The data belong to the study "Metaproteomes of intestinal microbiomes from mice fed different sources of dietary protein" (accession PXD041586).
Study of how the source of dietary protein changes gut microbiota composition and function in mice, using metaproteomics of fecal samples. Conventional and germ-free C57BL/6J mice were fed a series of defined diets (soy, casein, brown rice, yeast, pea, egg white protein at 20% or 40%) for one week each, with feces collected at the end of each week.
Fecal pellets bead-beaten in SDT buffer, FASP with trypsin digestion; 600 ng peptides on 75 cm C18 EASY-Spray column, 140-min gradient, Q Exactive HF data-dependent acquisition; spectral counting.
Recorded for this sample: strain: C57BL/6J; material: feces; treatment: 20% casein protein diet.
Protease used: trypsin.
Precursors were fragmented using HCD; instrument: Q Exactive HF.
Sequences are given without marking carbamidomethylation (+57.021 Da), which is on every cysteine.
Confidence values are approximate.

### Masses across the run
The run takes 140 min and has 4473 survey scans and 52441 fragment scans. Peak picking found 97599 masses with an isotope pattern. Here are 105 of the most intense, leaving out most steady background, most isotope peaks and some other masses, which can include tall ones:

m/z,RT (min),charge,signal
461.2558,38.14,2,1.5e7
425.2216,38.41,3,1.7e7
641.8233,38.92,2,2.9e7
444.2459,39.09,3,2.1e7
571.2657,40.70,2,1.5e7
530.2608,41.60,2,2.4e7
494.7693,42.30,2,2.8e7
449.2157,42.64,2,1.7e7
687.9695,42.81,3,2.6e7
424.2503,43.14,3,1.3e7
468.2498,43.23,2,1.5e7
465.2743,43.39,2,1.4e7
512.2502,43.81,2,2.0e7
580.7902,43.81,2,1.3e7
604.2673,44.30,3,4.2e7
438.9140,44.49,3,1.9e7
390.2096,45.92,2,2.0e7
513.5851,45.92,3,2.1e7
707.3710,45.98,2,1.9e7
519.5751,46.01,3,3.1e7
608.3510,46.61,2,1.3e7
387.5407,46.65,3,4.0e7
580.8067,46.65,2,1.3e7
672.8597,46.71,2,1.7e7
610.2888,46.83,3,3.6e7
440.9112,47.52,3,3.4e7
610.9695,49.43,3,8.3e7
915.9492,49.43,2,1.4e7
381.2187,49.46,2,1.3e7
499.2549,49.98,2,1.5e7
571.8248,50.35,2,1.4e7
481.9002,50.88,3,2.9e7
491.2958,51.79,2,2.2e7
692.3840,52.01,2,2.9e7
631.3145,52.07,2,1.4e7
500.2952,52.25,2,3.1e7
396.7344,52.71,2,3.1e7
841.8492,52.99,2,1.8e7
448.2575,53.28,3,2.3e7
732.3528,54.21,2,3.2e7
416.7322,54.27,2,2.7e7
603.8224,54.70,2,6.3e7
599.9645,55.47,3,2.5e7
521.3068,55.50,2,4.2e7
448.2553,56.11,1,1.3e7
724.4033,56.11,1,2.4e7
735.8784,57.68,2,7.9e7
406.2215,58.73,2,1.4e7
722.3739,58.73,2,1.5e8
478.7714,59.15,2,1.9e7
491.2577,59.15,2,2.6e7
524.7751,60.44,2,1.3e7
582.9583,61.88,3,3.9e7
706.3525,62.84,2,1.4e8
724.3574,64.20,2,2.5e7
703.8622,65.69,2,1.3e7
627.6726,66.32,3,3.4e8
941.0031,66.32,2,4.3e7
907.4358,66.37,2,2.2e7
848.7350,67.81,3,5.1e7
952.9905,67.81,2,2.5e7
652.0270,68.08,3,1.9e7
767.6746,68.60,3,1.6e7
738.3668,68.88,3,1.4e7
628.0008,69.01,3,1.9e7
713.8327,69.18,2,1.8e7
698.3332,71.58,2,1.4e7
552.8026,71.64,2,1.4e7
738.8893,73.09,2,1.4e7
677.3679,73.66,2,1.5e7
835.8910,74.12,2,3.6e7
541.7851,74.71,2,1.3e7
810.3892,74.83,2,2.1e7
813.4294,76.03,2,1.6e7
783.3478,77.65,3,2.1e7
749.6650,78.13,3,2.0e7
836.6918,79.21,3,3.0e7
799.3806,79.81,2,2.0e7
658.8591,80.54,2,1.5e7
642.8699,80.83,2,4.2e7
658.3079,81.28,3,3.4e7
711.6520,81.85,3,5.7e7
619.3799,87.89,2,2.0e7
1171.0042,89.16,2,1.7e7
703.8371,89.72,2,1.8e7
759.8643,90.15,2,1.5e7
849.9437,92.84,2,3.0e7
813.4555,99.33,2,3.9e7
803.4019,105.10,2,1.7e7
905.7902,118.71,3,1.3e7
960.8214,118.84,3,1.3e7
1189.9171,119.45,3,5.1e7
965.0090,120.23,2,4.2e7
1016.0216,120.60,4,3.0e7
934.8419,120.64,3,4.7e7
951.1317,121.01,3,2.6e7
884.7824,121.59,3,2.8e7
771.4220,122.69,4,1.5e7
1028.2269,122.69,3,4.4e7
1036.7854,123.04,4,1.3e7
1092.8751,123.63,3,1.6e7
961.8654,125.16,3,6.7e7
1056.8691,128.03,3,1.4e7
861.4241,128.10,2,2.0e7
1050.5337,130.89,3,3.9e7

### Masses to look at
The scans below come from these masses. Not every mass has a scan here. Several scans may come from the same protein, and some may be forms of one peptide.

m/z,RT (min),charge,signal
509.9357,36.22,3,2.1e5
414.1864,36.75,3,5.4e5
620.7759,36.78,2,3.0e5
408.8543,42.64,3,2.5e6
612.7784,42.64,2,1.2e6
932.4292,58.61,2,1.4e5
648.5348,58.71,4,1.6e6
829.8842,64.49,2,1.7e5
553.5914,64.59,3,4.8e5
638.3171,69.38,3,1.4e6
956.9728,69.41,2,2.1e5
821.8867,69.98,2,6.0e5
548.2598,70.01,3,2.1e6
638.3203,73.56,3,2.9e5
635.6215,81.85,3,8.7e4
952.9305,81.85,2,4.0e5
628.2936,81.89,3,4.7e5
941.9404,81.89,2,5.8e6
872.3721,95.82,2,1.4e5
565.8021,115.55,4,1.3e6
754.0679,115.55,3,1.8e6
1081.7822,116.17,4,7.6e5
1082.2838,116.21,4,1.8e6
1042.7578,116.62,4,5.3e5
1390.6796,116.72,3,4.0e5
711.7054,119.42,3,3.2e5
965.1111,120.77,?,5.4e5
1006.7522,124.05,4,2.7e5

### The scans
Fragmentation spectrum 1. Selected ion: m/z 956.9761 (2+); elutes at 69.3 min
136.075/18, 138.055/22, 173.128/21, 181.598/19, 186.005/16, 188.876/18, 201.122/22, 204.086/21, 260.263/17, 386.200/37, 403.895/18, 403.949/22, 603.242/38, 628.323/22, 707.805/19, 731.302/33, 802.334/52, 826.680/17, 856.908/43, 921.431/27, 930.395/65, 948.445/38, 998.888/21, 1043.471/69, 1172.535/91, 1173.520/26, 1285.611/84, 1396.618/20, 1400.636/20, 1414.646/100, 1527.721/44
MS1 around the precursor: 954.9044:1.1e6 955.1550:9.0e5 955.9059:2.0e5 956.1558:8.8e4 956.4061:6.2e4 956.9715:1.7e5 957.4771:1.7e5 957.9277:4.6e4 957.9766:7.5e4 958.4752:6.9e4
Ion assignments:
603.242 y4
731.302 y5
802.334 y6
930.395 y7
1043.471 y8
1172.535 y9
1285.611 y10
1414.646 y11
1527.721 y12
856.908 y14(2+)
201.122 b2
386.200 b4
628.323 b6
1396.618 y11-18
173.128 a2
948.445 parent-17(2+)
Rank 1: TVNALEIELQAQHCMR
Confidence: 99%
Source protein: Keratin, type I cuticular Ha1 (Krt31, Q61765, Mus musculus) (or a close relative), a common contaminant

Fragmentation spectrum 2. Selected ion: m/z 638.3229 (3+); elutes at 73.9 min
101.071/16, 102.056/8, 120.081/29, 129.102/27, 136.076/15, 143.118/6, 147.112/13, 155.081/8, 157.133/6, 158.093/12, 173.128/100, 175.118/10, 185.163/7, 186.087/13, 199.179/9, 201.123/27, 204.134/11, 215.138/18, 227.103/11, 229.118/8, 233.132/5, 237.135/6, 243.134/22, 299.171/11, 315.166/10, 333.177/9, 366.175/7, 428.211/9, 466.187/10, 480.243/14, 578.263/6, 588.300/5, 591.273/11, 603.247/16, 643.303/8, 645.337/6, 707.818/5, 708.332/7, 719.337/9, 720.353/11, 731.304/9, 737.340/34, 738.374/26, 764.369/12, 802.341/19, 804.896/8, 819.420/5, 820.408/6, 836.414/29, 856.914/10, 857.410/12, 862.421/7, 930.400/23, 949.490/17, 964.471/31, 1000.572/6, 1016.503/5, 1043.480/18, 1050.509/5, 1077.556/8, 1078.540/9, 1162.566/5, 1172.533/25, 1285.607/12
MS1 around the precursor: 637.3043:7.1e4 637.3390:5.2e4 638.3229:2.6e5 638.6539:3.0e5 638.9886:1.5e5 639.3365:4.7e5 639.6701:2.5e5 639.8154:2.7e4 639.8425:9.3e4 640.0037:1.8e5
The same neutral mass as scan 1, in a different charge state, but 5 min later. Recurring here: that scan's y4, y5, y6, y7, y8, y9, y10 and y14(2+).
Ion assignments:
175.118 y1
466.187 y3
603.247 y4
731.304 y5
802.341 y6
930.400 y7
1043.480 y8
1172.533 y9
1285.607 y10
643.303 y10(2+)
764.369 y12(2+)
856.914 y14(2+)
201.123 b2
315.166 b3
158.093 y1-17
173.128 a2
299.171 int(NAL)
428.211 int(NALE)
101.071 Q immonium
102.056 E immonium
857.410 y14(2+)+i
Rank 1: TVNALEIELQAQHCMR
Confidence: 90%
Source protein: Keratin, type I cuticular Ha1 (Krt31, Q61765, Mus musculus) (or a close relative), a common contaminant

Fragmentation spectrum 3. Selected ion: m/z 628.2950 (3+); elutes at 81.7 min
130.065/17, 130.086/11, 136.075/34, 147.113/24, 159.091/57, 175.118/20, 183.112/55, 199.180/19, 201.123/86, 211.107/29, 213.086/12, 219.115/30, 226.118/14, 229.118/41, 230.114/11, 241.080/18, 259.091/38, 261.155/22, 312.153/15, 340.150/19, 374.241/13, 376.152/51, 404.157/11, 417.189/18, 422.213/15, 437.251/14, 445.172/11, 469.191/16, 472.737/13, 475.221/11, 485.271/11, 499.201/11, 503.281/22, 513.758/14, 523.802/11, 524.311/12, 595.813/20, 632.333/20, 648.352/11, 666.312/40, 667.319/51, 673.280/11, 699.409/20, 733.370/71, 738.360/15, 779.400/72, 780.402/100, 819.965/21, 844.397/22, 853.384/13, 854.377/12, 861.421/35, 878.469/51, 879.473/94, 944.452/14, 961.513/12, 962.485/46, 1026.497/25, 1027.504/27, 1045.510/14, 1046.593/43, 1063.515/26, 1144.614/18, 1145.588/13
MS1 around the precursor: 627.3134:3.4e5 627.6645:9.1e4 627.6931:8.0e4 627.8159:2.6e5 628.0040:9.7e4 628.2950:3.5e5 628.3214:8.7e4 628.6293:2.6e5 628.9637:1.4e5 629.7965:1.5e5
Ion assignments:
147.113 y1
261.155 y2
374.241 y3
503.281 y4
733.370 y6
861.421 y7
962.485 y8
1063.515 y9
229.118 b2
673.280 b5
130.086 y1-17
485.271 y4-18
844.397 y7-17
422.213 y7-18(2+)
472.737 y8-18(2+)
1045.510 y9-18
211.107 b2-18
340.150 b3-18
469.191 b4-18
201.123 a2
445.172 int(EEW)
159.091 W immonium
Rank 1: EVEEWFTTQTEELNK
Confidence: 99%
Source protein: Keratin, type I cuticular Ha1 (Krt31, Q61765, Mus musculus) (or a close relative), a common contaminant

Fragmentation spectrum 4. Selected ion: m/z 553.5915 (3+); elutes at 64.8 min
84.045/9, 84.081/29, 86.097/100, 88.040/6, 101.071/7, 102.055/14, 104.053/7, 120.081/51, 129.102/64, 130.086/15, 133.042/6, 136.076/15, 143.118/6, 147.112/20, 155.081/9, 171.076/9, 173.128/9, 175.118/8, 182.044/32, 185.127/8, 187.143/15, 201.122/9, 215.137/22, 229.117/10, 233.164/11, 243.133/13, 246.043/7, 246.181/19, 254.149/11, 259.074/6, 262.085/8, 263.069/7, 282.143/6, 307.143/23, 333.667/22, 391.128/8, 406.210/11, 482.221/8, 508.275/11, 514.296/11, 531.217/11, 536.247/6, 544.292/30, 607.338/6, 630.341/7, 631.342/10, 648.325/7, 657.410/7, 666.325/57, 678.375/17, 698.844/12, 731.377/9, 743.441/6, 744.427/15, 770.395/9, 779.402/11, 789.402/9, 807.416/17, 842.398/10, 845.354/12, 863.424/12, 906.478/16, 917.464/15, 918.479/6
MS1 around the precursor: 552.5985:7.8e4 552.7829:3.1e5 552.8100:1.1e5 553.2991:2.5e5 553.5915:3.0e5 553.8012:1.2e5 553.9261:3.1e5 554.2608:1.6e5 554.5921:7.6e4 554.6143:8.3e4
Ion assignments:
147.112 y1
307.143 y2
406.210 y3
666.325 y5
333.667 y5(2+)
779.402 y6
648.325 y10(2+)
698.844 y11(2+)
263.069 b2
129.102 y1-18
130.086 y1-17
88.040 a1
391.128 int(TCE)
84.045 E-18 immonium
84.081 K-17 immonium
86.097 L/I immonium
102.055 E immonium
104.053 M immonium
133.042 C(cam) immonium
136.076 Y immonium
Rank 1: DM(+15.99)TCEVKLPYVCK
Confidence: 99%
Source protein: Regenerating islet-derived protein 3-beta (Reg3b, P35230, Mus musculus)

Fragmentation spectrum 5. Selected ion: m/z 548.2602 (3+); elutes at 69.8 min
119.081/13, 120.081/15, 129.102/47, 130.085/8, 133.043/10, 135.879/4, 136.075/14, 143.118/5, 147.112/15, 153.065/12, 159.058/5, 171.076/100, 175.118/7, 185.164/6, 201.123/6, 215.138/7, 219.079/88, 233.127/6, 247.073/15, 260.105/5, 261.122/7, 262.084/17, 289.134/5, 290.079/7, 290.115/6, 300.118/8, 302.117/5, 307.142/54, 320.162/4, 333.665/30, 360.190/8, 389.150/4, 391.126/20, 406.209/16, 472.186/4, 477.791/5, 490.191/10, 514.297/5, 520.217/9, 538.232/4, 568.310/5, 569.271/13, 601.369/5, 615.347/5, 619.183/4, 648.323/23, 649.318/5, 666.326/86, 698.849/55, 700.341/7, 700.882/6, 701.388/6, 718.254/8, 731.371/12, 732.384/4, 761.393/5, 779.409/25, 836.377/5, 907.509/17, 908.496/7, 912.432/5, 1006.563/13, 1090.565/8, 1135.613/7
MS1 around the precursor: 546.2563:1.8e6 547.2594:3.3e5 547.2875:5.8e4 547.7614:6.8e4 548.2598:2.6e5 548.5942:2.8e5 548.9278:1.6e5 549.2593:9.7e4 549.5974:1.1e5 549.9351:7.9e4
Relative to scan 4, this peptide measures about 15.99 Da lighter. Shared peaks include that scan's y1, y2, y3, y5, y5(2+), y6, y10(2+) and y11(2+). Shifted by that mass: scan 4's b2 to 247.073.
Ion assignments:
147.112 y1
307.142 y2
406.209 y3
569.271 y4
666.326 y5
333.665 y5(2+)
779.409 y6
907.509 y7
1006.563 y8
1135.613 y9
568.310 y9(2+)
648.323 y10(2+)
698.849 y11(2+)
247.073 b2
129.102 y1-18
130.085 y1-17
289.134 y2-18
290.115 y2-17
619.183 b5-18
718.254 b6-18
219.079 a2
233.127 int(PY-28)
260.105 int(VC)
261.122 int(PY)
262.084 int(TC)
290.079 int(CE)
360.190 int(PYV)
389.150 int(CEV)
391.126 int(TCE)
490.191 int(TCEV)
520.217 int(PYVC)
133.043 C(cam) immonium
136.075 Y immonium
Rank 1: DMTCEVKLPYVCK
Confidence: 99%
Source protein: Regenerating islet-derived protein 3-beta (Reg3b, P35230, Mus musculus)

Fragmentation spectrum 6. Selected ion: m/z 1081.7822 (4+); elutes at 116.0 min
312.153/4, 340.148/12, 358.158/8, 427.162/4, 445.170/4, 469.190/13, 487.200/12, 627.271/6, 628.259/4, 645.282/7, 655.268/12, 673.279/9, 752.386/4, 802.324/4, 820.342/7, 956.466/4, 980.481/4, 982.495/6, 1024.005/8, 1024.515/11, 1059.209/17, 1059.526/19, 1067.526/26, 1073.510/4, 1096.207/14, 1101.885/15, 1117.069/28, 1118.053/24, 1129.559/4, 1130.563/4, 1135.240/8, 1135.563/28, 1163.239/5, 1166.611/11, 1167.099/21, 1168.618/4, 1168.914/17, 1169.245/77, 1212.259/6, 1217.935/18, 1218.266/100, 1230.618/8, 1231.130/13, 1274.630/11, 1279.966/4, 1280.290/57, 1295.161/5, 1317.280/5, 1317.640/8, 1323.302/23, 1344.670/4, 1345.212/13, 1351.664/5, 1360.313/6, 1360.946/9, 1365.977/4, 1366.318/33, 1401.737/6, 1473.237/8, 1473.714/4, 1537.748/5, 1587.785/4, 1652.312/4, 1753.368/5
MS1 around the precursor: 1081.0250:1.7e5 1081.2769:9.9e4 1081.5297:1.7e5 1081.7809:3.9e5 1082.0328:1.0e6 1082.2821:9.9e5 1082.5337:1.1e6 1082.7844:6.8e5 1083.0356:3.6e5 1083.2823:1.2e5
Ion assignments:
980.481 y16(2+)
1024.005 y17(2+)
1067.526 y18(2+)
1117.069 y19(2+)
1166.611 y20(2+)
1230.618 y21(2+)
1351.664 y23(2+)
1587.785 y27(2+)
1135.240 y29(3+)
1168.914 y30(3+)
1217.935 y31(3+)
1279.966 y32(3+)
1365.977 y34(3+)
358.158 b3
487.200 b4
673.279 b5
820.342 b6
340.148 b3-18
469.190 b4-18
655.268 b5-18
802.324 b6-18
645.282 a5
445.170 int(EEW)
1024.515 y17(2+)+i
1231.130 y21(2+)+i
Rank 1: EVEEWFTTQTEELNKQVVSSSEQLQSCQAEIIELRR
Confidence: 90%
Source protein: Keratin, type I cuticular Ha1 (Krt31, Q61765, Mus musculus) (or a close relative), a common contaminant

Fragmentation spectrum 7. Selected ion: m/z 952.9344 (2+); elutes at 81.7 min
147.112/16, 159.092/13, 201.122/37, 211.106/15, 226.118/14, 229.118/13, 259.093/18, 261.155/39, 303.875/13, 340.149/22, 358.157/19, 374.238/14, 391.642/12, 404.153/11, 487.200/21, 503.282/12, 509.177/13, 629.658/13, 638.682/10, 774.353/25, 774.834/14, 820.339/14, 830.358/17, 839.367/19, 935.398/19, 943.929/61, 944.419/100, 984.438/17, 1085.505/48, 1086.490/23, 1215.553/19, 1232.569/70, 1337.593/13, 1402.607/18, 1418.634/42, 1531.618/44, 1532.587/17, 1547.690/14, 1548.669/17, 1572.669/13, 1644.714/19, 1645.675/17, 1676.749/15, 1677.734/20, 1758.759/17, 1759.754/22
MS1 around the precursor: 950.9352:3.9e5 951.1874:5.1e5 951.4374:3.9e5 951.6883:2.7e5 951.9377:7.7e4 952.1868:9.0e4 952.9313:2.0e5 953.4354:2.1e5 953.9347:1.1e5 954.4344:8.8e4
Against scan 3, the neutral mass is about 21.99 Da heavier. The peaks in common include scan 3's b2, y1, y2, y3 and y4. Shifted by that mass: scan 3's y9 to 1085.505.
Ion assignments:
147.112 y1
261.155 y2
374.238 y3
503.282 y4
1085.505 y9
1232.569 y10
1418.634 y11
1547.690 y12
774.353 y12(2+)
1676.749 y13
229.118 b2
358.157 b3
487.200 b4
820.339 b6
1531.618 b12
1644.714 b13
1758.759 b14
1215.553 y10-17
830.358 y13-17(2+)
211.106 b2-18
340.149 b3-18
201.122 a2
943.929 parent-18(2+)
944.419 parent-17(2+)
259.093 int(EE)
159.092 W immonium
1759.754 b14+i
Rank 1: EVEEWFTTQTEELNK, carrying a sodium ion in place of a proton (+21.982 Da) at an undetermined site
Confidence: 90%
Source protein: Keratin, type I cuticular Ha1 (Krt31, Q61765, Mus musculus) (or a close relative), a common contaminant

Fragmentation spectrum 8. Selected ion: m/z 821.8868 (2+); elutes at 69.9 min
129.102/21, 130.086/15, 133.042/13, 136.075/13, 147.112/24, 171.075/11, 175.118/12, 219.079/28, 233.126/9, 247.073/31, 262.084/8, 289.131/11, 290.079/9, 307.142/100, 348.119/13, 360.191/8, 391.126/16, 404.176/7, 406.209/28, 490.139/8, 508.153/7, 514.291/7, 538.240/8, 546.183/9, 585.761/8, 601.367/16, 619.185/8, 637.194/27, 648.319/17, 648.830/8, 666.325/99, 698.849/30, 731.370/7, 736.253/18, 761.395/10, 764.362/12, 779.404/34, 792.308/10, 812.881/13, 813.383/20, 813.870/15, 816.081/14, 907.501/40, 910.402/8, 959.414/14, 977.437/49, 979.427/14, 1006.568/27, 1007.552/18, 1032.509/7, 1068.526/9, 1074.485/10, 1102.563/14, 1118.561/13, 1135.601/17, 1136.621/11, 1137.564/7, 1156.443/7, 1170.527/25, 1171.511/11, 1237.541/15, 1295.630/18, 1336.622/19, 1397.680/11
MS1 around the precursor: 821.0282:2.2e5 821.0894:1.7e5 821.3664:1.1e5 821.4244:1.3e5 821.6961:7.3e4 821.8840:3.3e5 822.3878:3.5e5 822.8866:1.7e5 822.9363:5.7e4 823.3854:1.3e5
The same neutral mass as scan 5, at another charge and at about the same time. The peaks in common include that scan's y3, y5, y6, y7, y8, y9, y10(2+) and y11(2+).
Ion assignments:
147.112 y1
307.142 y2
406.209 y3
666.325 y5
779.404 y6
907.501 y7
1006.568 y8
1135.601 y9
1295.630 y10
648.319 y10(2+)
698.849 y11(2+)
764.362 y12(2+)
247.073 b2
348.119 b3
508.153 b4
637.194 b5
736.253 b6
977.437 b8
1074.485 b9
1237.541 b10
1336.622 b11
129.102 y1-18
130.086 y1-17
289.131 y2-18
1118.561 y9-17
490.139 b4-18
619.185 b5-18
959.414 b8-18
219.079 a2
812.881 parent-18(2+)
813.383 parent-17(2+)
262.084 int(TC)
290.079 int(CE)
360.191 int(PYV)
391.126 int(TCE)
133.042 C(cam) immonium
136.075 Y immonium
Rank 1: DMTCEVKLPYVCK
Confidence: 99%
Source protein: Regenerating islet-derived protein 3-beta (Reg3b, P35230, Mus musculus)

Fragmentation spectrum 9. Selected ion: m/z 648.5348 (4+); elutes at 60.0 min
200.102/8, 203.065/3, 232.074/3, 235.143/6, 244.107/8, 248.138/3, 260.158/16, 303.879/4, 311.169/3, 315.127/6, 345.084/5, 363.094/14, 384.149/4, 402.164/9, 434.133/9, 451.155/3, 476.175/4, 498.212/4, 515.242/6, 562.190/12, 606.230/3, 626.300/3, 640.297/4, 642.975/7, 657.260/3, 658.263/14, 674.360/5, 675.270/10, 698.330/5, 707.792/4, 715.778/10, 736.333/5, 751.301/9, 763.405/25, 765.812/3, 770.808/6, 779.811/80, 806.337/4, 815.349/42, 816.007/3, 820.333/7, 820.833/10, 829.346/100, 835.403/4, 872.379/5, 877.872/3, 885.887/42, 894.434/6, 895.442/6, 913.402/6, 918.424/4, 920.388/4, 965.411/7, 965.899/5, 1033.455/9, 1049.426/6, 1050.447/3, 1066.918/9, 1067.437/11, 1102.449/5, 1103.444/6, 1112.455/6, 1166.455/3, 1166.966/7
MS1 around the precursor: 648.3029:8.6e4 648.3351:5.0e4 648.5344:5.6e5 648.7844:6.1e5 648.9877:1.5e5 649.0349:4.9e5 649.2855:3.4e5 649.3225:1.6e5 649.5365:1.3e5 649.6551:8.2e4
Ion assignments: none made
Rank 1: no peptide assigned

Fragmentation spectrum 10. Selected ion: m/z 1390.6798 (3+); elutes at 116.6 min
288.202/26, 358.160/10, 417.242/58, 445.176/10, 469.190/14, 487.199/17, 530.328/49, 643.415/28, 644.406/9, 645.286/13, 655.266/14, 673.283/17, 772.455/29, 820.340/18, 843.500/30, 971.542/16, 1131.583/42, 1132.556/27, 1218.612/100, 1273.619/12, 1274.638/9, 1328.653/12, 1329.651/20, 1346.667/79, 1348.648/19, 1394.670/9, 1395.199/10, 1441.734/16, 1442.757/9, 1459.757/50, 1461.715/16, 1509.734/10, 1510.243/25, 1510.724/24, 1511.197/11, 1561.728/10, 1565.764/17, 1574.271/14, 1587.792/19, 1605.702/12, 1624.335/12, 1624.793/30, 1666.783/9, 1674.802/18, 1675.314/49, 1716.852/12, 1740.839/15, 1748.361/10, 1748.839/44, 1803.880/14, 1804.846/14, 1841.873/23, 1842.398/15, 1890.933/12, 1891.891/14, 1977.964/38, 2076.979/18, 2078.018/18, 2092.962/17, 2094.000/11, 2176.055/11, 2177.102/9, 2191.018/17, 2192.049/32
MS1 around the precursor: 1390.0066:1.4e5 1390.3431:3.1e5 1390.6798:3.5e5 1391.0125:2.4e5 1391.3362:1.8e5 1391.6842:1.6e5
Ion assignments:
288.202 y2
417.242 y3
530.328 y4
643.415 y5
772.455 y6
843.500 y7
971.542 y8
1131.583 y9
1218.612 y10
1346.667 y11
1459.757 y12
1587.792 y13
1716.852 y14
1803.880 y15
1890.933 y16
1977.964 y17
2176.055 y19
1395.199 y24(2+)
1510.243 y26(2+)
1574.271 y27(2+)
1624.793 y28(2+)
1675.314 y29(2+)
1748.839 y30(2+)
1841.873 y31(2+)
358.160 b3
487.199 b4
673.283 b5
820.340 b6
2092.962 b17
2192.049 b18
1328.653 y11-18
1329.651 y11-17
1441.734 y12-18
1565.764 y27-17(2+)
1666.783 y29-17(2+)
469.190 b4-18
655.266 b5-18
1605.702 b13-17
1510.724 b26-18(2+)
1511.197 b26-17(2+)
645.286 a5
Rank 1: EVEEWFTTQTEELN(+0.98)KQVVSSSEQLQSCQAEIIELR at M+1
Confidence: 70%
Next best: EVEEWFTTQTEELNKQ(+0.98)VVSSSEQLQSCQAEIIELR at M+1, 20%
Source protein: Keratin, type I cuticular Ha1 (Krt31, Q61765, Mus musculus) (or a close relative), a common contaminant

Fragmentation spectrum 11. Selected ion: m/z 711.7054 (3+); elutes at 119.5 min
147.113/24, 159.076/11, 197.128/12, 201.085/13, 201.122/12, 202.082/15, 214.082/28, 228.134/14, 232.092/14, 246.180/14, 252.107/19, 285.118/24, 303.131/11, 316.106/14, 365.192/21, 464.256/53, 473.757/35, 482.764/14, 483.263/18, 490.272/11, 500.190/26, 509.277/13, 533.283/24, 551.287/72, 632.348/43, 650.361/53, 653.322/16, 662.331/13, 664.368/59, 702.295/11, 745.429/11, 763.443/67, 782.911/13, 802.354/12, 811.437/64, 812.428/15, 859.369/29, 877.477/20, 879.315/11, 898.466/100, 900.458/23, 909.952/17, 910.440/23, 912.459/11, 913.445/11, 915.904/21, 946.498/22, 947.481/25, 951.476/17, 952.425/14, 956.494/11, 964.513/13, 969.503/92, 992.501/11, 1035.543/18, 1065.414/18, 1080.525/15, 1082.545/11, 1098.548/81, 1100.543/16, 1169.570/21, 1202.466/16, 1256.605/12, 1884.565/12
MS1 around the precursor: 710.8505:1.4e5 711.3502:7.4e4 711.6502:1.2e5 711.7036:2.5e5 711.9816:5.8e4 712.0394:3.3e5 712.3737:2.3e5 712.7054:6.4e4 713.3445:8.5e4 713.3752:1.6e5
Ion assignments:
147.113 y1
246.180 y2
664.368 y6
811.437 y7
898.466 y8
969.503 y9
1098.548 y10
1169.570 y11
1256.605 y12
252.107 b3
365.192 b4
464.256 b5
551.287 b6
650.361 b7
763.443 b8
877.477 b9
964.513 b10
482.764 b10(2+)
1035.543 b11
1080.525 y10-18
533.283 b6-18
632.348 b7-18
745.429 b8-18
946.498 b10-18
947.481 b10-17
473.757 b10-18(2+)
509.277 b11-18(2+)
653.322 b14-17(2+)
782.911 b16-18(2+)
159.076 int(SA)
201.085 int(AE)
201.122 int(LS)
202.082 int(NS)
228.134 int(LN)
Rank 1: GGHLVSVLNSAEASFLSSMVK
Confidence: 99%
Source protein: Regenerating islet-derived protein 3-beta (Reg3b, P35230, Mus musculus)

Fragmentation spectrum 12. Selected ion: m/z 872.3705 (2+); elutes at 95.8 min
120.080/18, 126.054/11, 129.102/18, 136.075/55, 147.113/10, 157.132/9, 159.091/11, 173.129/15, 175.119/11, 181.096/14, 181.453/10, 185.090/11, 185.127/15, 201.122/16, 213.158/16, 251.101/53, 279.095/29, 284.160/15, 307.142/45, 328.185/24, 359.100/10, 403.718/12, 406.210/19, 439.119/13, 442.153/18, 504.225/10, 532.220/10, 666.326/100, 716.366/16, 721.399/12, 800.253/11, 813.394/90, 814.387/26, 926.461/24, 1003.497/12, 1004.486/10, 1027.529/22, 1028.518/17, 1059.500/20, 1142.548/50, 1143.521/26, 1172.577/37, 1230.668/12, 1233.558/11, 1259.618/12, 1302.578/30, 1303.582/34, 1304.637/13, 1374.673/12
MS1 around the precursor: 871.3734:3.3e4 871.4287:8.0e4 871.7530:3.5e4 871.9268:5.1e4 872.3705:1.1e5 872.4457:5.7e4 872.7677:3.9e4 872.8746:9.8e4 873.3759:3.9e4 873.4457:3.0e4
Ion assignments:
147.113 y1
307.142 y2
406.210 y3
666.326 y5
813.394 y6
1027.529 y8
1142.548 y9
1302.578 y10
279.095 b2
442.153 b3
129.102 y1-18
800.253 b6-18
251.101 a2
120.080 F immonium
136.075 Y immonium
1303.582 y10+i
Rank 1: DYYCDTIFPYVCK
Confidence: 99%
Source protein: Reg III delta (Reg3d, Q9QUS9, Mus musculus)

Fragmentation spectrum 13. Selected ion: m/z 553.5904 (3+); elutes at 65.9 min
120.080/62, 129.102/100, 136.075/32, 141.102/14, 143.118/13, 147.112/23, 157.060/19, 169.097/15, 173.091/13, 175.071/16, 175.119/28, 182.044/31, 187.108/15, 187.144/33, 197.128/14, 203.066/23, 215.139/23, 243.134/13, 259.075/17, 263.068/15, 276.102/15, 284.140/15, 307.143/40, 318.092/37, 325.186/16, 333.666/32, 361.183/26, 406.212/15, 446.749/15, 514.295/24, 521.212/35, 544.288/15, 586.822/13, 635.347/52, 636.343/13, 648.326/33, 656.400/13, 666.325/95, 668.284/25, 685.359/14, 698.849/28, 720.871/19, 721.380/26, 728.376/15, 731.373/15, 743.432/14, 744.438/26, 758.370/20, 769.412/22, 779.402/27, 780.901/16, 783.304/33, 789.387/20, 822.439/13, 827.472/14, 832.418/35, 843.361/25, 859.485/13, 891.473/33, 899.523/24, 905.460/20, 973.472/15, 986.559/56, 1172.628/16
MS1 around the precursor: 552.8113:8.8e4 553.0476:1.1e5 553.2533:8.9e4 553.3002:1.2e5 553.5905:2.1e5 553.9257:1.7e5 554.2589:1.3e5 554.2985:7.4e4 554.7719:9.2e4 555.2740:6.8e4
Same precursor as scan 4. The peaks in common include scan 4's y1, y2, y3, y5, y5(2+), y6, y10(2+) and y11(2+).
Ion assignments:
147.112 y1
307.143 y2
406.212 y3
666.325 y5
333.666 y5(2+)
779.402 y6
648.326 y10(2+)
698.849 y11(2+)
263.068 b2
129.102 y1-18
136.075 Y immonium
Rank 1: DM(+15.99)TCEVKLPYVCK
Confidence: 99%
Source protein: Regenerating islet-derived protein 3-beta (Reg3b, P35230, Mus musculus)

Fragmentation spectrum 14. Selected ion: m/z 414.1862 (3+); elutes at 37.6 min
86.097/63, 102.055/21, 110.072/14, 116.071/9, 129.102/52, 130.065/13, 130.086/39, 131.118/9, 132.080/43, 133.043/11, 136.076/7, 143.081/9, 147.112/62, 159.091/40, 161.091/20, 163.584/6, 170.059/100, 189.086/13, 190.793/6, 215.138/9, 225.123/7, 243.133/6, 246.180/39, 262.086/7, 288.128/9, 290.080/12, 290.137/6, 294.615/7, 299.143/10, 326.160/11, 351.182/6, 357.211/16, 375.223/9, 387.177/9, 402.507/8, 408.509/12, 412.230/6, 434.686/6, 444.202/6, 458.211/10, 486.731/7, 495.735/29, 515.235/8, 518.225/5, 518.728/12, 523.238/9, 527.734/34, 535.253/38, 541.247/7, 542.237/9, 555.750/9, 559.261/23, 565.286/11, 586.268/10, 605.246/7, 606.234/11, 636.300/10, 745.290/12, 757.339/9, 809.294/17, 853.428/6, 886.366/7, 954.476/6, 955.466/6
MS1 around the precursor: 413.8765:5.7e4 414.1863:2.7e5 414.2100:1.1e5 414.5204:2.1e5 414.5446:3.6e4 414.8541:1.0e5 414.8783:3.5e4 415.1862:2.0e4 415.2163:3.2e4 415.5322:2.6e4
Ion assignments:
147.112 y1
246.180 y2
375.223 y3
535.253 y4
636.300 y5
527.734 y8(2+)
458.211 b3
605.246 b4
129.102 y1-18
130.086 y1-17
357.211 y3-18
518.225 y4-17
495.735 y8-64(2+)
518.728 y8-18(2+)
326.160 b2-17
163.584 b2-17(2+)
541.247 b4-64
294.615 b4-17(2+)
408.509 parent-17(3+)
102.055 E immonium
133.043 C(cam) immonium
159.091 W immonium
Rank 1: WRDM(+15.99)TCEVK
Confidence: 99%
Source protein: Regenerating islet-derived protein 3-beta (Reg3b, P35230, Mus musculus)

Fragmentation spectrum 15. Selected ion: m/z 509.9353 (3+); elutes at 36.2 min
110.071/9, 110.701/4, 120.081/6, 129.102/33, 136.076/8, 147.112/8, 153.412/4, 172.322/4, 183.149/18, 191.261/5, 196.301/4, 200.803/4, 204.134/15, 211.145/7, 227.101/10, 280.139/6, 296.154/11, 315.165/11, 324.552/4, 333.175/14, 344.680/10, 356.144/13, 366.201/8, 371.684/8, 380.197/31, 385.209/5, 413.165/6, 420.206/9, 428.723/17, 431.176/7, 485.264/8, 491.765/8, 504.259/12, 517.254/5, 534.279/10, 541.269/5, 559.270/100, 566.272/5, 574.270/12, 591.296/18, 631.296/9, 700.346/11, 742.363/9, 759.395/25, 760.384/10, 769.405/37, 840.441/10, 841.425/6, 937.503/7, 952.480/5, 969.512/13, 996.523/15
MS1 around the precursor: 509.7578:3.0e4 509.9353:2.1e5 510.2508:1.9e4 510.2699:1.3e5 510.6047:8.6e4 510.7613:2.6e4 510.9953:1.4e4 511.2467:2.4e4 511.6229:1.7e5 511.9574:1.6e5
Ion assignments:
147.112 y1
380.197 y7(2+)
559.270 b5
280.139 b5(2+)
769.405 b7
385.209 b7(2+)
428.723 b8(2+)
485.264 b9(2+)
129.102 y1-18
371.684 y7-17(2+)
420.206 b8-17(2+)
504.259 parent-17(3+)
183.149 int(PL-28)
211.145 int(PL)
110.071 H immonium
Rank 1: DLDKSPLSLSGHMK
Confidence: 90%
Source protein: Uncharacterized protein (LOC100798693, I1NFV4, Glycine max)

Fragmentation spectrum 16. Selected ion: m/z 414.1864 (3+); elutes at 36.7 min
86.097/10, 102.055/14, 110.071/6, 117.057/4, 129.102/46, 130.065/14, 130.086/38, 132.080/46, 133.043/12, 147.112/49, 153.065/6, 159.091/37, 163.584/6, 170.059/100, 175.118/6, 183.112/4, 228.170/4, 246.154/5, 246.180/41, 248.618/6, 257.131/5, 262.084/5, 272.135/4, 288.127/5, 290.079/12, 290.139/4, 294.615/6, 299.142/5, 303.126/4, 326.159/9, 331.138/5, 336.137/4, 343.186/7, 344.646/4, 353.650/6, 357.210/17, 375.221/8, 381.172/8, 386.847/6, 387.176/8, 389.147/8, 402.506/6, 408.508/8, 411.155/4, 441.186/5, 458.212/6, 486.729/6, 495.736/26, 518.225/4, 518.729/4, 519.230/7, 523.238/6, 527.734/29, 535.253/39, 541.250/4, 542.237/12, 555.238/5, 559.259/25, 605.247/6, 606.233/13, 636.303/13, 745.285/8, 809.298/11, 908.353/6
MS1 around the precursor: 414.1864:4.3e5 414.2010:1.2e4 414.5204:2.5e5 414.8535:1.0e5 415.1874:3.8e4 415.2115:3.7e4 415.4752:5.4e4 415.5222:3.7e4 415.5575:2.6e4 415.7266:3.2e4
Same precursor as scan 14. The peaks in common include that scan's b3, b4, y1, y2, y3, y4, y5 and y8(2+).
Ion assignments:
147.112 y1
246.180 y2
375.221 y3
535.253 y4
636.303 y5
527.734 y8(2+)
343.186 b2
458.212 b3
605.247 b4
303.126 b4(2+)
353.650 b5(2+)
129.102 y1-18
130.086 y1-17
228.170 y2-18
357.210 y3-18
518.225 y4-17
495.736 y8-64(2+)
518.729 y8-18(2+)
326.159 b2-17
163.584 b2-17(2+)
441.186 b3-17
541.250 b4-64
294.615 b4-17(2+)
344.646 b5-18(2+)
408.508 parent-17(3+)
262.084 int(TC)
272.135 int(RD)
290.079 int(CE)
389.147 int(CEV)
102.055 E immonium
133.043 C(cam) immonium
159.091 W immonium
Rank 1: WRDM(+15.99)TCEVK
Confidence: 99%
Source protein: Regenerating islet-derived protein 3-beta (Reg3b, P35230, Mus musculus)

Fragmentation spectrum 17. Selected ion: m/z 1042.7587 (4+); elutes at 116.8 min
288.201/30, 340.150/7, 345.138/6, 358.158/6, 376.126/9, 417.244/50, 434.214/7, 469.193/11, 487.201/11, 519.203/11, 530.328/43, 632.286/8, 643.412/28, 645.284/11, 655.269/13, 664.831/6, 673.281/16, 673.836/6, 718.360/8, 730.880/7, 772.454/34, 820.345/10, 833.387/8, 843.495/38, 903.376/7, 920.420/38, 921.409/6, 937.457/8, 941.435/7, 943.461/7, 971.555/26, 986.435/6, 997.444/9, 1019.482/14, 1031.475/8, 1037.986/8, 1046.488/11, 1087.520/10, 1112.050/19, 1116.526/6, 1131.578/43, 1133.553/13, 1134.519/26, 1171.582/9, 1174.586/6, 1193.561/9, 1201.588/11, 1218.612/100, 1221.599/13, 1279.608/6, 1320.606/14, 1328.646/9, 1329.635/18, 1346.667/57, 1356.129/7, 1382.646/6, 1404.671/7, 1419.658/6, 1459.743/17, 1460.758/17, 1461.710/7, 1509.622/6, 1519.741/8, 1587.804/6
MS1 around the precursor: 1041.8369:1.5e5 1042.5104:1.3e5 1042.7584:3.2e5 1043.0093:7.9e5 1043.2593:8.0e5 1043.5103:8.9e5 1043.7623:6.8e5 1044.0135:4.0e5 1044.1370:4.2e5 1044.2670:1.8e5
Against scan 6, this peptide measures about 156.09 Da lighter. Recurring here: scan 6's b3, b4, b5 and b6.
Ion assignments:
288.201 y2
417.244 y3
530.328 y4
643.412 y5
772.454 y6
843.495 y7
971.555 y8
1131.578 y9
1218.612 y10
1346.667 y11
673.836 y11(2+)
1459.743 y12
1587.804 y13
358.158 b3
487.201 b4
673.281 b5
820.345 b6
1509.622 b12
1046.488 b17(2+)
1201.588 y10-17
1328.646 y11-18
1329.635 y11-17
664.831 y11-18(2+)
937.457 y16-17(2+)
340.150 b3-18
469.193 b4-18
655.269 b5-18
903.376 b7-18
1037.986 b17-17(2+)
1087.520 b18-17(2+)
645.284 a5
345.138 int(SEQ)
376.126 int(QSC)
1460.758 y12+i
Rank 1: EVEEWFTTQTEELNKQVVSSSEQLQSCQAEIIELR
Confidence: 99%
Source protein: Keratin, type I cuticular Ha1 (Krt31, Q61765, Mus musculus) (or a close relative), a common contaminant

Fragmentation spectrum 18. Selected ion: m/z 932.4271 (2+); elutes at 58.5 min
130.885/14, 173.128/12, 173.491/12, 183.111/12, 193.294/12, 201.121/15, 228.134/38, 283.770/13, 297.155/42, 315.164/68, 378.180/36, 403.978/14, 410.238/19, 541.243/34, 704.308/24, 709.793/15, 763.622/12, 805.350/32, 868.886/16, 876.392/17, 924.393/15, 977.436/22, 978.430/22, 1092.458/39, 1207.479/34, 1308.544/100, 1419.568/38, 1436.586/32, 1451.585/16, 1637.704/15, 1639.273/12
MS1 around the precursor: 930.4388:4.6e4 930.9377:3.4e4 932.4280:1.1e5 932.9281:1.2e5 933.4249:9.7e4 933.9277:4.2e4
Ion assignments:
378.180 y3
541.243 y4
704.308 y5
805.350 y6
876.392 y7
977.436 y8
1092.458 y9
1207.479 y10
1308.544 y11
1436.586 y12
228.134 b2
315.164 b3
201.121 y2-17
1419.568 y12-17
709.793 y12-18(2+)
297.155 b3-18
410.238 b4-18
978.430 y8+i
Rank 1: LNSLQTDDTATYYCAK
Confidence: 99%
Source protein: IgM heavy chain VDJ region (X5J4Q7, Mus musculus)

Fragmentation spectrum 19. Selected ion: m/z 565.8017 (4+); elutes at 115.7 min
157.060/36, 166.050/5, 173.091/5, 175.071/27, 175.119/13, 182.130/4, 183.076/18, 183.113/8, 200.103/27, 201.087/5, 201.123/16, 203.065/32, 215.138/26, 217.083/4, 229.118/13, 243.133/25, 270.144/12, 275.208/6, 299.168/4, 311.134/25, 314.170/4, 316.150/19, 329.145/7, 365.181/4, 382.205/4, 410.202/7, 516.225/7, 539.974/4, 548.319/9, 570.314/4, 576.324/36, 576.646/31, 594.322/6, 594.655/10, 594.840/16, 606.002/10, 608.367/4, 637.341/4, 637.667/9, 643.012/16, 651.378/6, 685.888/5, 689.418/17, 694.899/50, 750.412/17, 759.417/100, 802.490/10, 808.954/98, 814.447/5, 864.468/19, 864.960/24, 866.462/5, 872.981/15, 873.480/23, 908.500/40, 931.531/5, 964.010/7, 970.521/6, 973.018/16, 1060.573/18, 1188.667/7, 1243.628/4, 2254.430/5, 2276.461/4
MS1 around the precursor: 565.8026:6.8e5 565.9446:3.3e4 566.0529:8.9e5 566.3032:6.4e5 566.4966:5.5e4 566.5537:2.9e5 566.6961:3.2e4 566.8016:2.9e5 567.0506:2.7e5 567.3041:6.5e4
Ion assignments:
175.119 y1
576.324 y4
689.418 y5
802.490 y6
931.531 y7
1060.573 y8
1188.667 y9
594.840 y9(2+)
651.378 y10(2+)
694.899 y11(2+)
759.417 y12(2+)
808.954 y13(2+)
872.981 y14(2+)
908.500 y15(2+)
606.002 y15(3+)
973.018 y16(2+)
203.065 b2
316.150 b3
516.225 b5
685.888 y11-18(2+)
750.412 y12-18(2+)
864.468 y14-17(2+)
964.010 y16-18(2+)
175.071 a2
173.091 int(EA-28)
183.076 int(EA-18)
183.113 int(SL-18)
200.103 int(AQ)
201.087 int(EA)
201.123 int(SL)
215.138 int(LE-28)
217.083 int(ES)
229.118 int(DL)
243.133 int(LE)
299.168 int(AQV)
311.134 int(EAQ-18)
314.170 int(LEA)
329.145 int(EAQ)
873.480 y14(2+)+i
Rank 1: SDLEAQVESLKEELLCLKR
Confidence: 99%
Source protein: Keratin, type I cuticular Ha1 (Krt31, Q61765, Mus musculus) (or a close relative), a common contaminant

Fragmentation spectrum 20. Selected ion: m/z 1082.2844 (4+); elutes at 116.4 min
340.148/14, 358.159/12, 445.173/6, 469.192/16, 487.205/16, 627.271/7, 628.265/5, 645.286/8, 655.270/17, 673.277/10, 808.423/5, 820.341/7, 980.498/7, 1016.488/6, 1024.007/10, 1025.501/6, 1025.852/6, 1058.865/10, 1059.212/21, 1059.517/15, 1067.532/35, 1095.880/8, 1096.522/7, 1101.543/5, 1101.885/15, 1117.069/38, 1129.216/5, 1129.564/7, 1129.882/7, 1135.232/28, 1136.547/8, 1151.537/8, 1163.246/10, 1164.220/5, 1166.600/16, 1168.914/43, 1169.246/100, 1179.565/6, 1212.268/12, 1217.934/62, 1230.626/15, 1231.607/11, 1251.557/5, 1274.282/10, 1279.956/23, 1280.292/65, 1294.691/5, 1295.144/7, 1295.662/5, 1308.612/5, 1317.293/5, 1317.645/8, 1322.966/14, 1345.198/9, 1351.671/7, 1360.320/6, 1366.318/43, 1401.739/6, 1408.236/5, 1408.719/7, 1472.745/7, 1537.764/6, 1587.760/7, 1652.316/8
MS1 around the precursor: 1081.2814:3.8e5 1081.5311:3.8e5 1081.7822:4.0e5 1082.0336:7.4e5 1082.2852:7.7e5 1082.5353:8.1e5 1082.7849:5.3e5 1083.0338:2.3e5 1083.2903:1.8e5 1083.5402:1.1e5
Ion assignments:
808.423 y13(2+)
980.498 y16(2+)
1024.007 y17(2+)
1067.532 y18(2+)
1117.069 y19(2+)
1166.600 y20(2+)
1230.626 y21(2+)
1294.691 y22(2+)
1351.671 y23(2+)
1408.236 y24(2+)
1472.745 y25(2+)
1058.865 y27(3+)
1101.543 y28(3+)
1135.232 y29(3+)
1168.914 y30(3+)
1217.934 y31(3+)
1279.956 y32(3+)
1322.966 y33(3+)
358.159 b3
487.205 b4
673.277 b5
820.341 b6
1251.557 b10
340.148 b3-18
469.192 b4-18
655.270 b5-18
645.286 a5
1101.885 y28(3+)+i
1169.246 y30(3+)+i
1280.292 y32(3+)+i
Rank 1: EVEEWFTTQTEELNKQVVSSSEQLQSCQAEIIELRR at M+2
Confidence: 70%
Next best: EVEEWFTTQTEELN(+0.98)KQVVSSSEQLQSCQAEIIELRR at M+1, 20%
Deamidation and a 13C precursor both add about 1 Da.
Source protein: Keratin, type I cuticular Ha1 (Krt31, Q61765, Mus musculus) (or a close relative), a common contaminant

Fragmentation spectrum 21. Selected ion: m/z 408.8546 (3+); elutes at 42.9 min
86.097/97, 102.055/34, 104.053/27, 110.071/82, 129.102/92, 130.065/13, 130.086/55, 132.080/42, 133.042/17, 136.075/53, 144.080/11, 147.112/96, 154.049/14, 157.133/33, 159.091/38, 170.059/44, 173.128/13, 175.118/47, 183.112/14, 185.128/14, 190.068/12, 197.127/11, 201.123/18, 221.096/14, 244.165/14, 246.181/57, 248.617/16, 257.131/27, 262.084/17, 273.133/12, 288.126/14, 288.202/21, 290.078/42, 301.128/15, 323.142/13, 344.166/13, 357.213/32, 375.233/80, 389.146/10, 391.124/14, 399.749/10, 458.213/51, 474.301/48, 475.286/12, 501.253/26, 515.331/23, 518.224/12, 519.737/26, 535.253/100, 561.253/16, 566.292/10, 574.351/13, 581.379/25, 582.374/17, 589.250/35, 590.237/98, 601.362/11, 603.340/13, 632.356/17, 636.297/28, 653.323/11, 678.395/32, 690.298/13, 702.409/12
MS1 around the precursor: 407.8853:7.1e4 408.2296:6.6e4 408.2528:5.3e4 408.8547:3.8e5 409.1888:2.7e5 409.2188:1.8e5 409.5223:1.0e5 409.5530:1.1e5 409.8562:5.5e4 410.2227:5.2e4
Compared with scan 14, this peptide measures about 15.99 Da lighter. The peaks in common include scan 14's b3, y1, y2, y4 and y5. Shifted by that mass, divided by the ion's charge: scan 14's b4 to 589.250, y8(2+) to 519.737.
Ion assignments:
147.112 y1
246.181 y2
535.253 y4
636.297 y5
519.737 y8(2+)
458.213 b3
589.250 b4
690.298 b5
129.102 y1-18
130.086 y1-17
357.213 y3-18
518.224 y4-17
221.096 b3-17(2+)
389.146 int(CEV)
391.124 int(TCE)
102.055 E immonium
104.053 M immonium
133.042 C(cam) immonium
159.091 W immonium
Rank 1: WRDMTCEVK
Confidence: 99%
Source protein: Regenerating islet-derived protein 3-beta (Reg3b, P35230, Mus musculus)

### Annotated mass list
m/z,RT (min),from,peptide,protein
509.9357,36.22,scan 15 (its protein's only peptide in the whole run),DLDKSPLSLSGHMK,Uncharacterized protein (I1NFV4) (rests on one peptide)
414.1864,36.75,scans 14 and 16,WRDM(+15.99)TCEVK,Reg3b
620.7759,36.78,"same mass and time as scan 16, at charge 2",WRDM(+15.99)TCEVK,Reg3b
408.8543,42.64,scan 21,WRDMTCEVK,Reg3b
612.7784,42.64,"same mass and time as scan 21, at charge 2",WRDMTCEVK,Reg3b
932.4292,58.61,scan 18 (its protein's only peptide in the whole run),LNSLQTDDTATYYCAK,IgM heavy chain VDJ region (X5J4Q7) (rests on one peptide)
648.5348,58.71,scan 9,no label,-
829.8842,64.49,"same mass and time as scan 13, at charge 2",DM(+15.99)TCEVKLPYVCK,Reg3b
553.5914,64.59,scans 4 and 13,DM(+15.99)TCEVKLPYVCK,Reg3b
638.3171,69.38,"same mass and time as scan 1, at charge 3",TVNALEIELQAQHCMR,"Krt31 (or a close relative), a contaminant"
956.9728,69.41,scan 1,TVNALEIELQAQHCMR,"Krt31 (or a close relative), a contaminant"
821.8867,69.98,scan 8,DMTCEVKLPYVCK,Reg3b
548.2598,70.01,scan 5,DMTCEVKLPYVCK,Reg3b
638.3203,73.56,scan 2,TVNALEIELQAQHCMR,"Krt31 (or a close relative), a contaminant"
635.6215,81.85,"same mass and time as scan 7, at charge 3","EVEEWFTTQTEELNK plus a sodium ion in place of a proton (+21.982 Da), site not determined","Krt31 (or a close relative), a contaminant"
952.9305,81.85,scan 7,"EVEEWFTTQTEELNK plus a sodium ion in place of a proton (+21.982 Da), site not determined","Krt31 (or a close relative), a contaminant"
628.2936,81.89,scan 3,EVEEWFTTQTEELNK,"Krt31 (or a close relative), a contaminant"
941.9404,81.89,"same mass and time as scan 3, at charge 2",EVEEWFTTQTEELNK,"Krt31 (or a close relative), a contaminant"
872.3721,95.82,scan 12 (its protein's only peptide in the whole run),DYYCDTIFPYVCK,Reg3d (rests on one peptide)
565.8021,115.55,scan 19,SDLEAQVESLKEELLCLKR,"Krt31 (or a close relative), a contaminant"
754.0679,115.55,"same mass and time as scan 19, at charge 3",SDLEAQVESLKEELLCLKR,"Krt31 (or a close relative), a contaminant"
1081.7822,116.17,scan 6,EVEEWFTTQTEELNKQVVSSSEQLQSCQAEIIELRR,"Krt31 (or a close relative), a contaminant"
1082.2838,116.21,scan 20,EVEEWFTTQTEELNKQVVSSSEQLQSCQAEIIELRR at M+2 (uncertain),"Krt31 (or a close relative), a contaminant"
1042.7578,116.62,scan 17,EVEEWFTTQTEELNKQVVSSSEQLQSCQAEIIELR,"Krt31 (or a close relative), a contaminant"
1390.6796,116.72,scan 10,EVEEWFTTQTEELN(+0.98)KQVVSSSEQLQSCQAEIIELR at M+1 (uncertain),"Krt31 (or a close relative), a contaminant"
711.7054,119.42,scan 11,GGHLVSVLNSAEASFLSSMVK,Reg3b
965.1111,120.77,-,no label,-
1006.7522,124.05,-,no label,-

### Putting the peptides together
- Scans 1, 2, 3, 6, 7, 10, 17, 19 and 20: 5 peptides of Keratin, type I cuticular Ha1 (Krt31, Q61765, Mus musculus), a common contaminant. These scans cover residues 174-192 and 242-293 of its 416 residues. 4 of the peptides could also come from a close relative.
- Scans 4, 5, 8, 11, 13, 14, 16 and 21: 3 peptides of Regenerating islet-derived protein 3-beta (Reg3b, P35230, Mus musculus). These scans cover residues 73-93 and 158-172 of its 175 residues.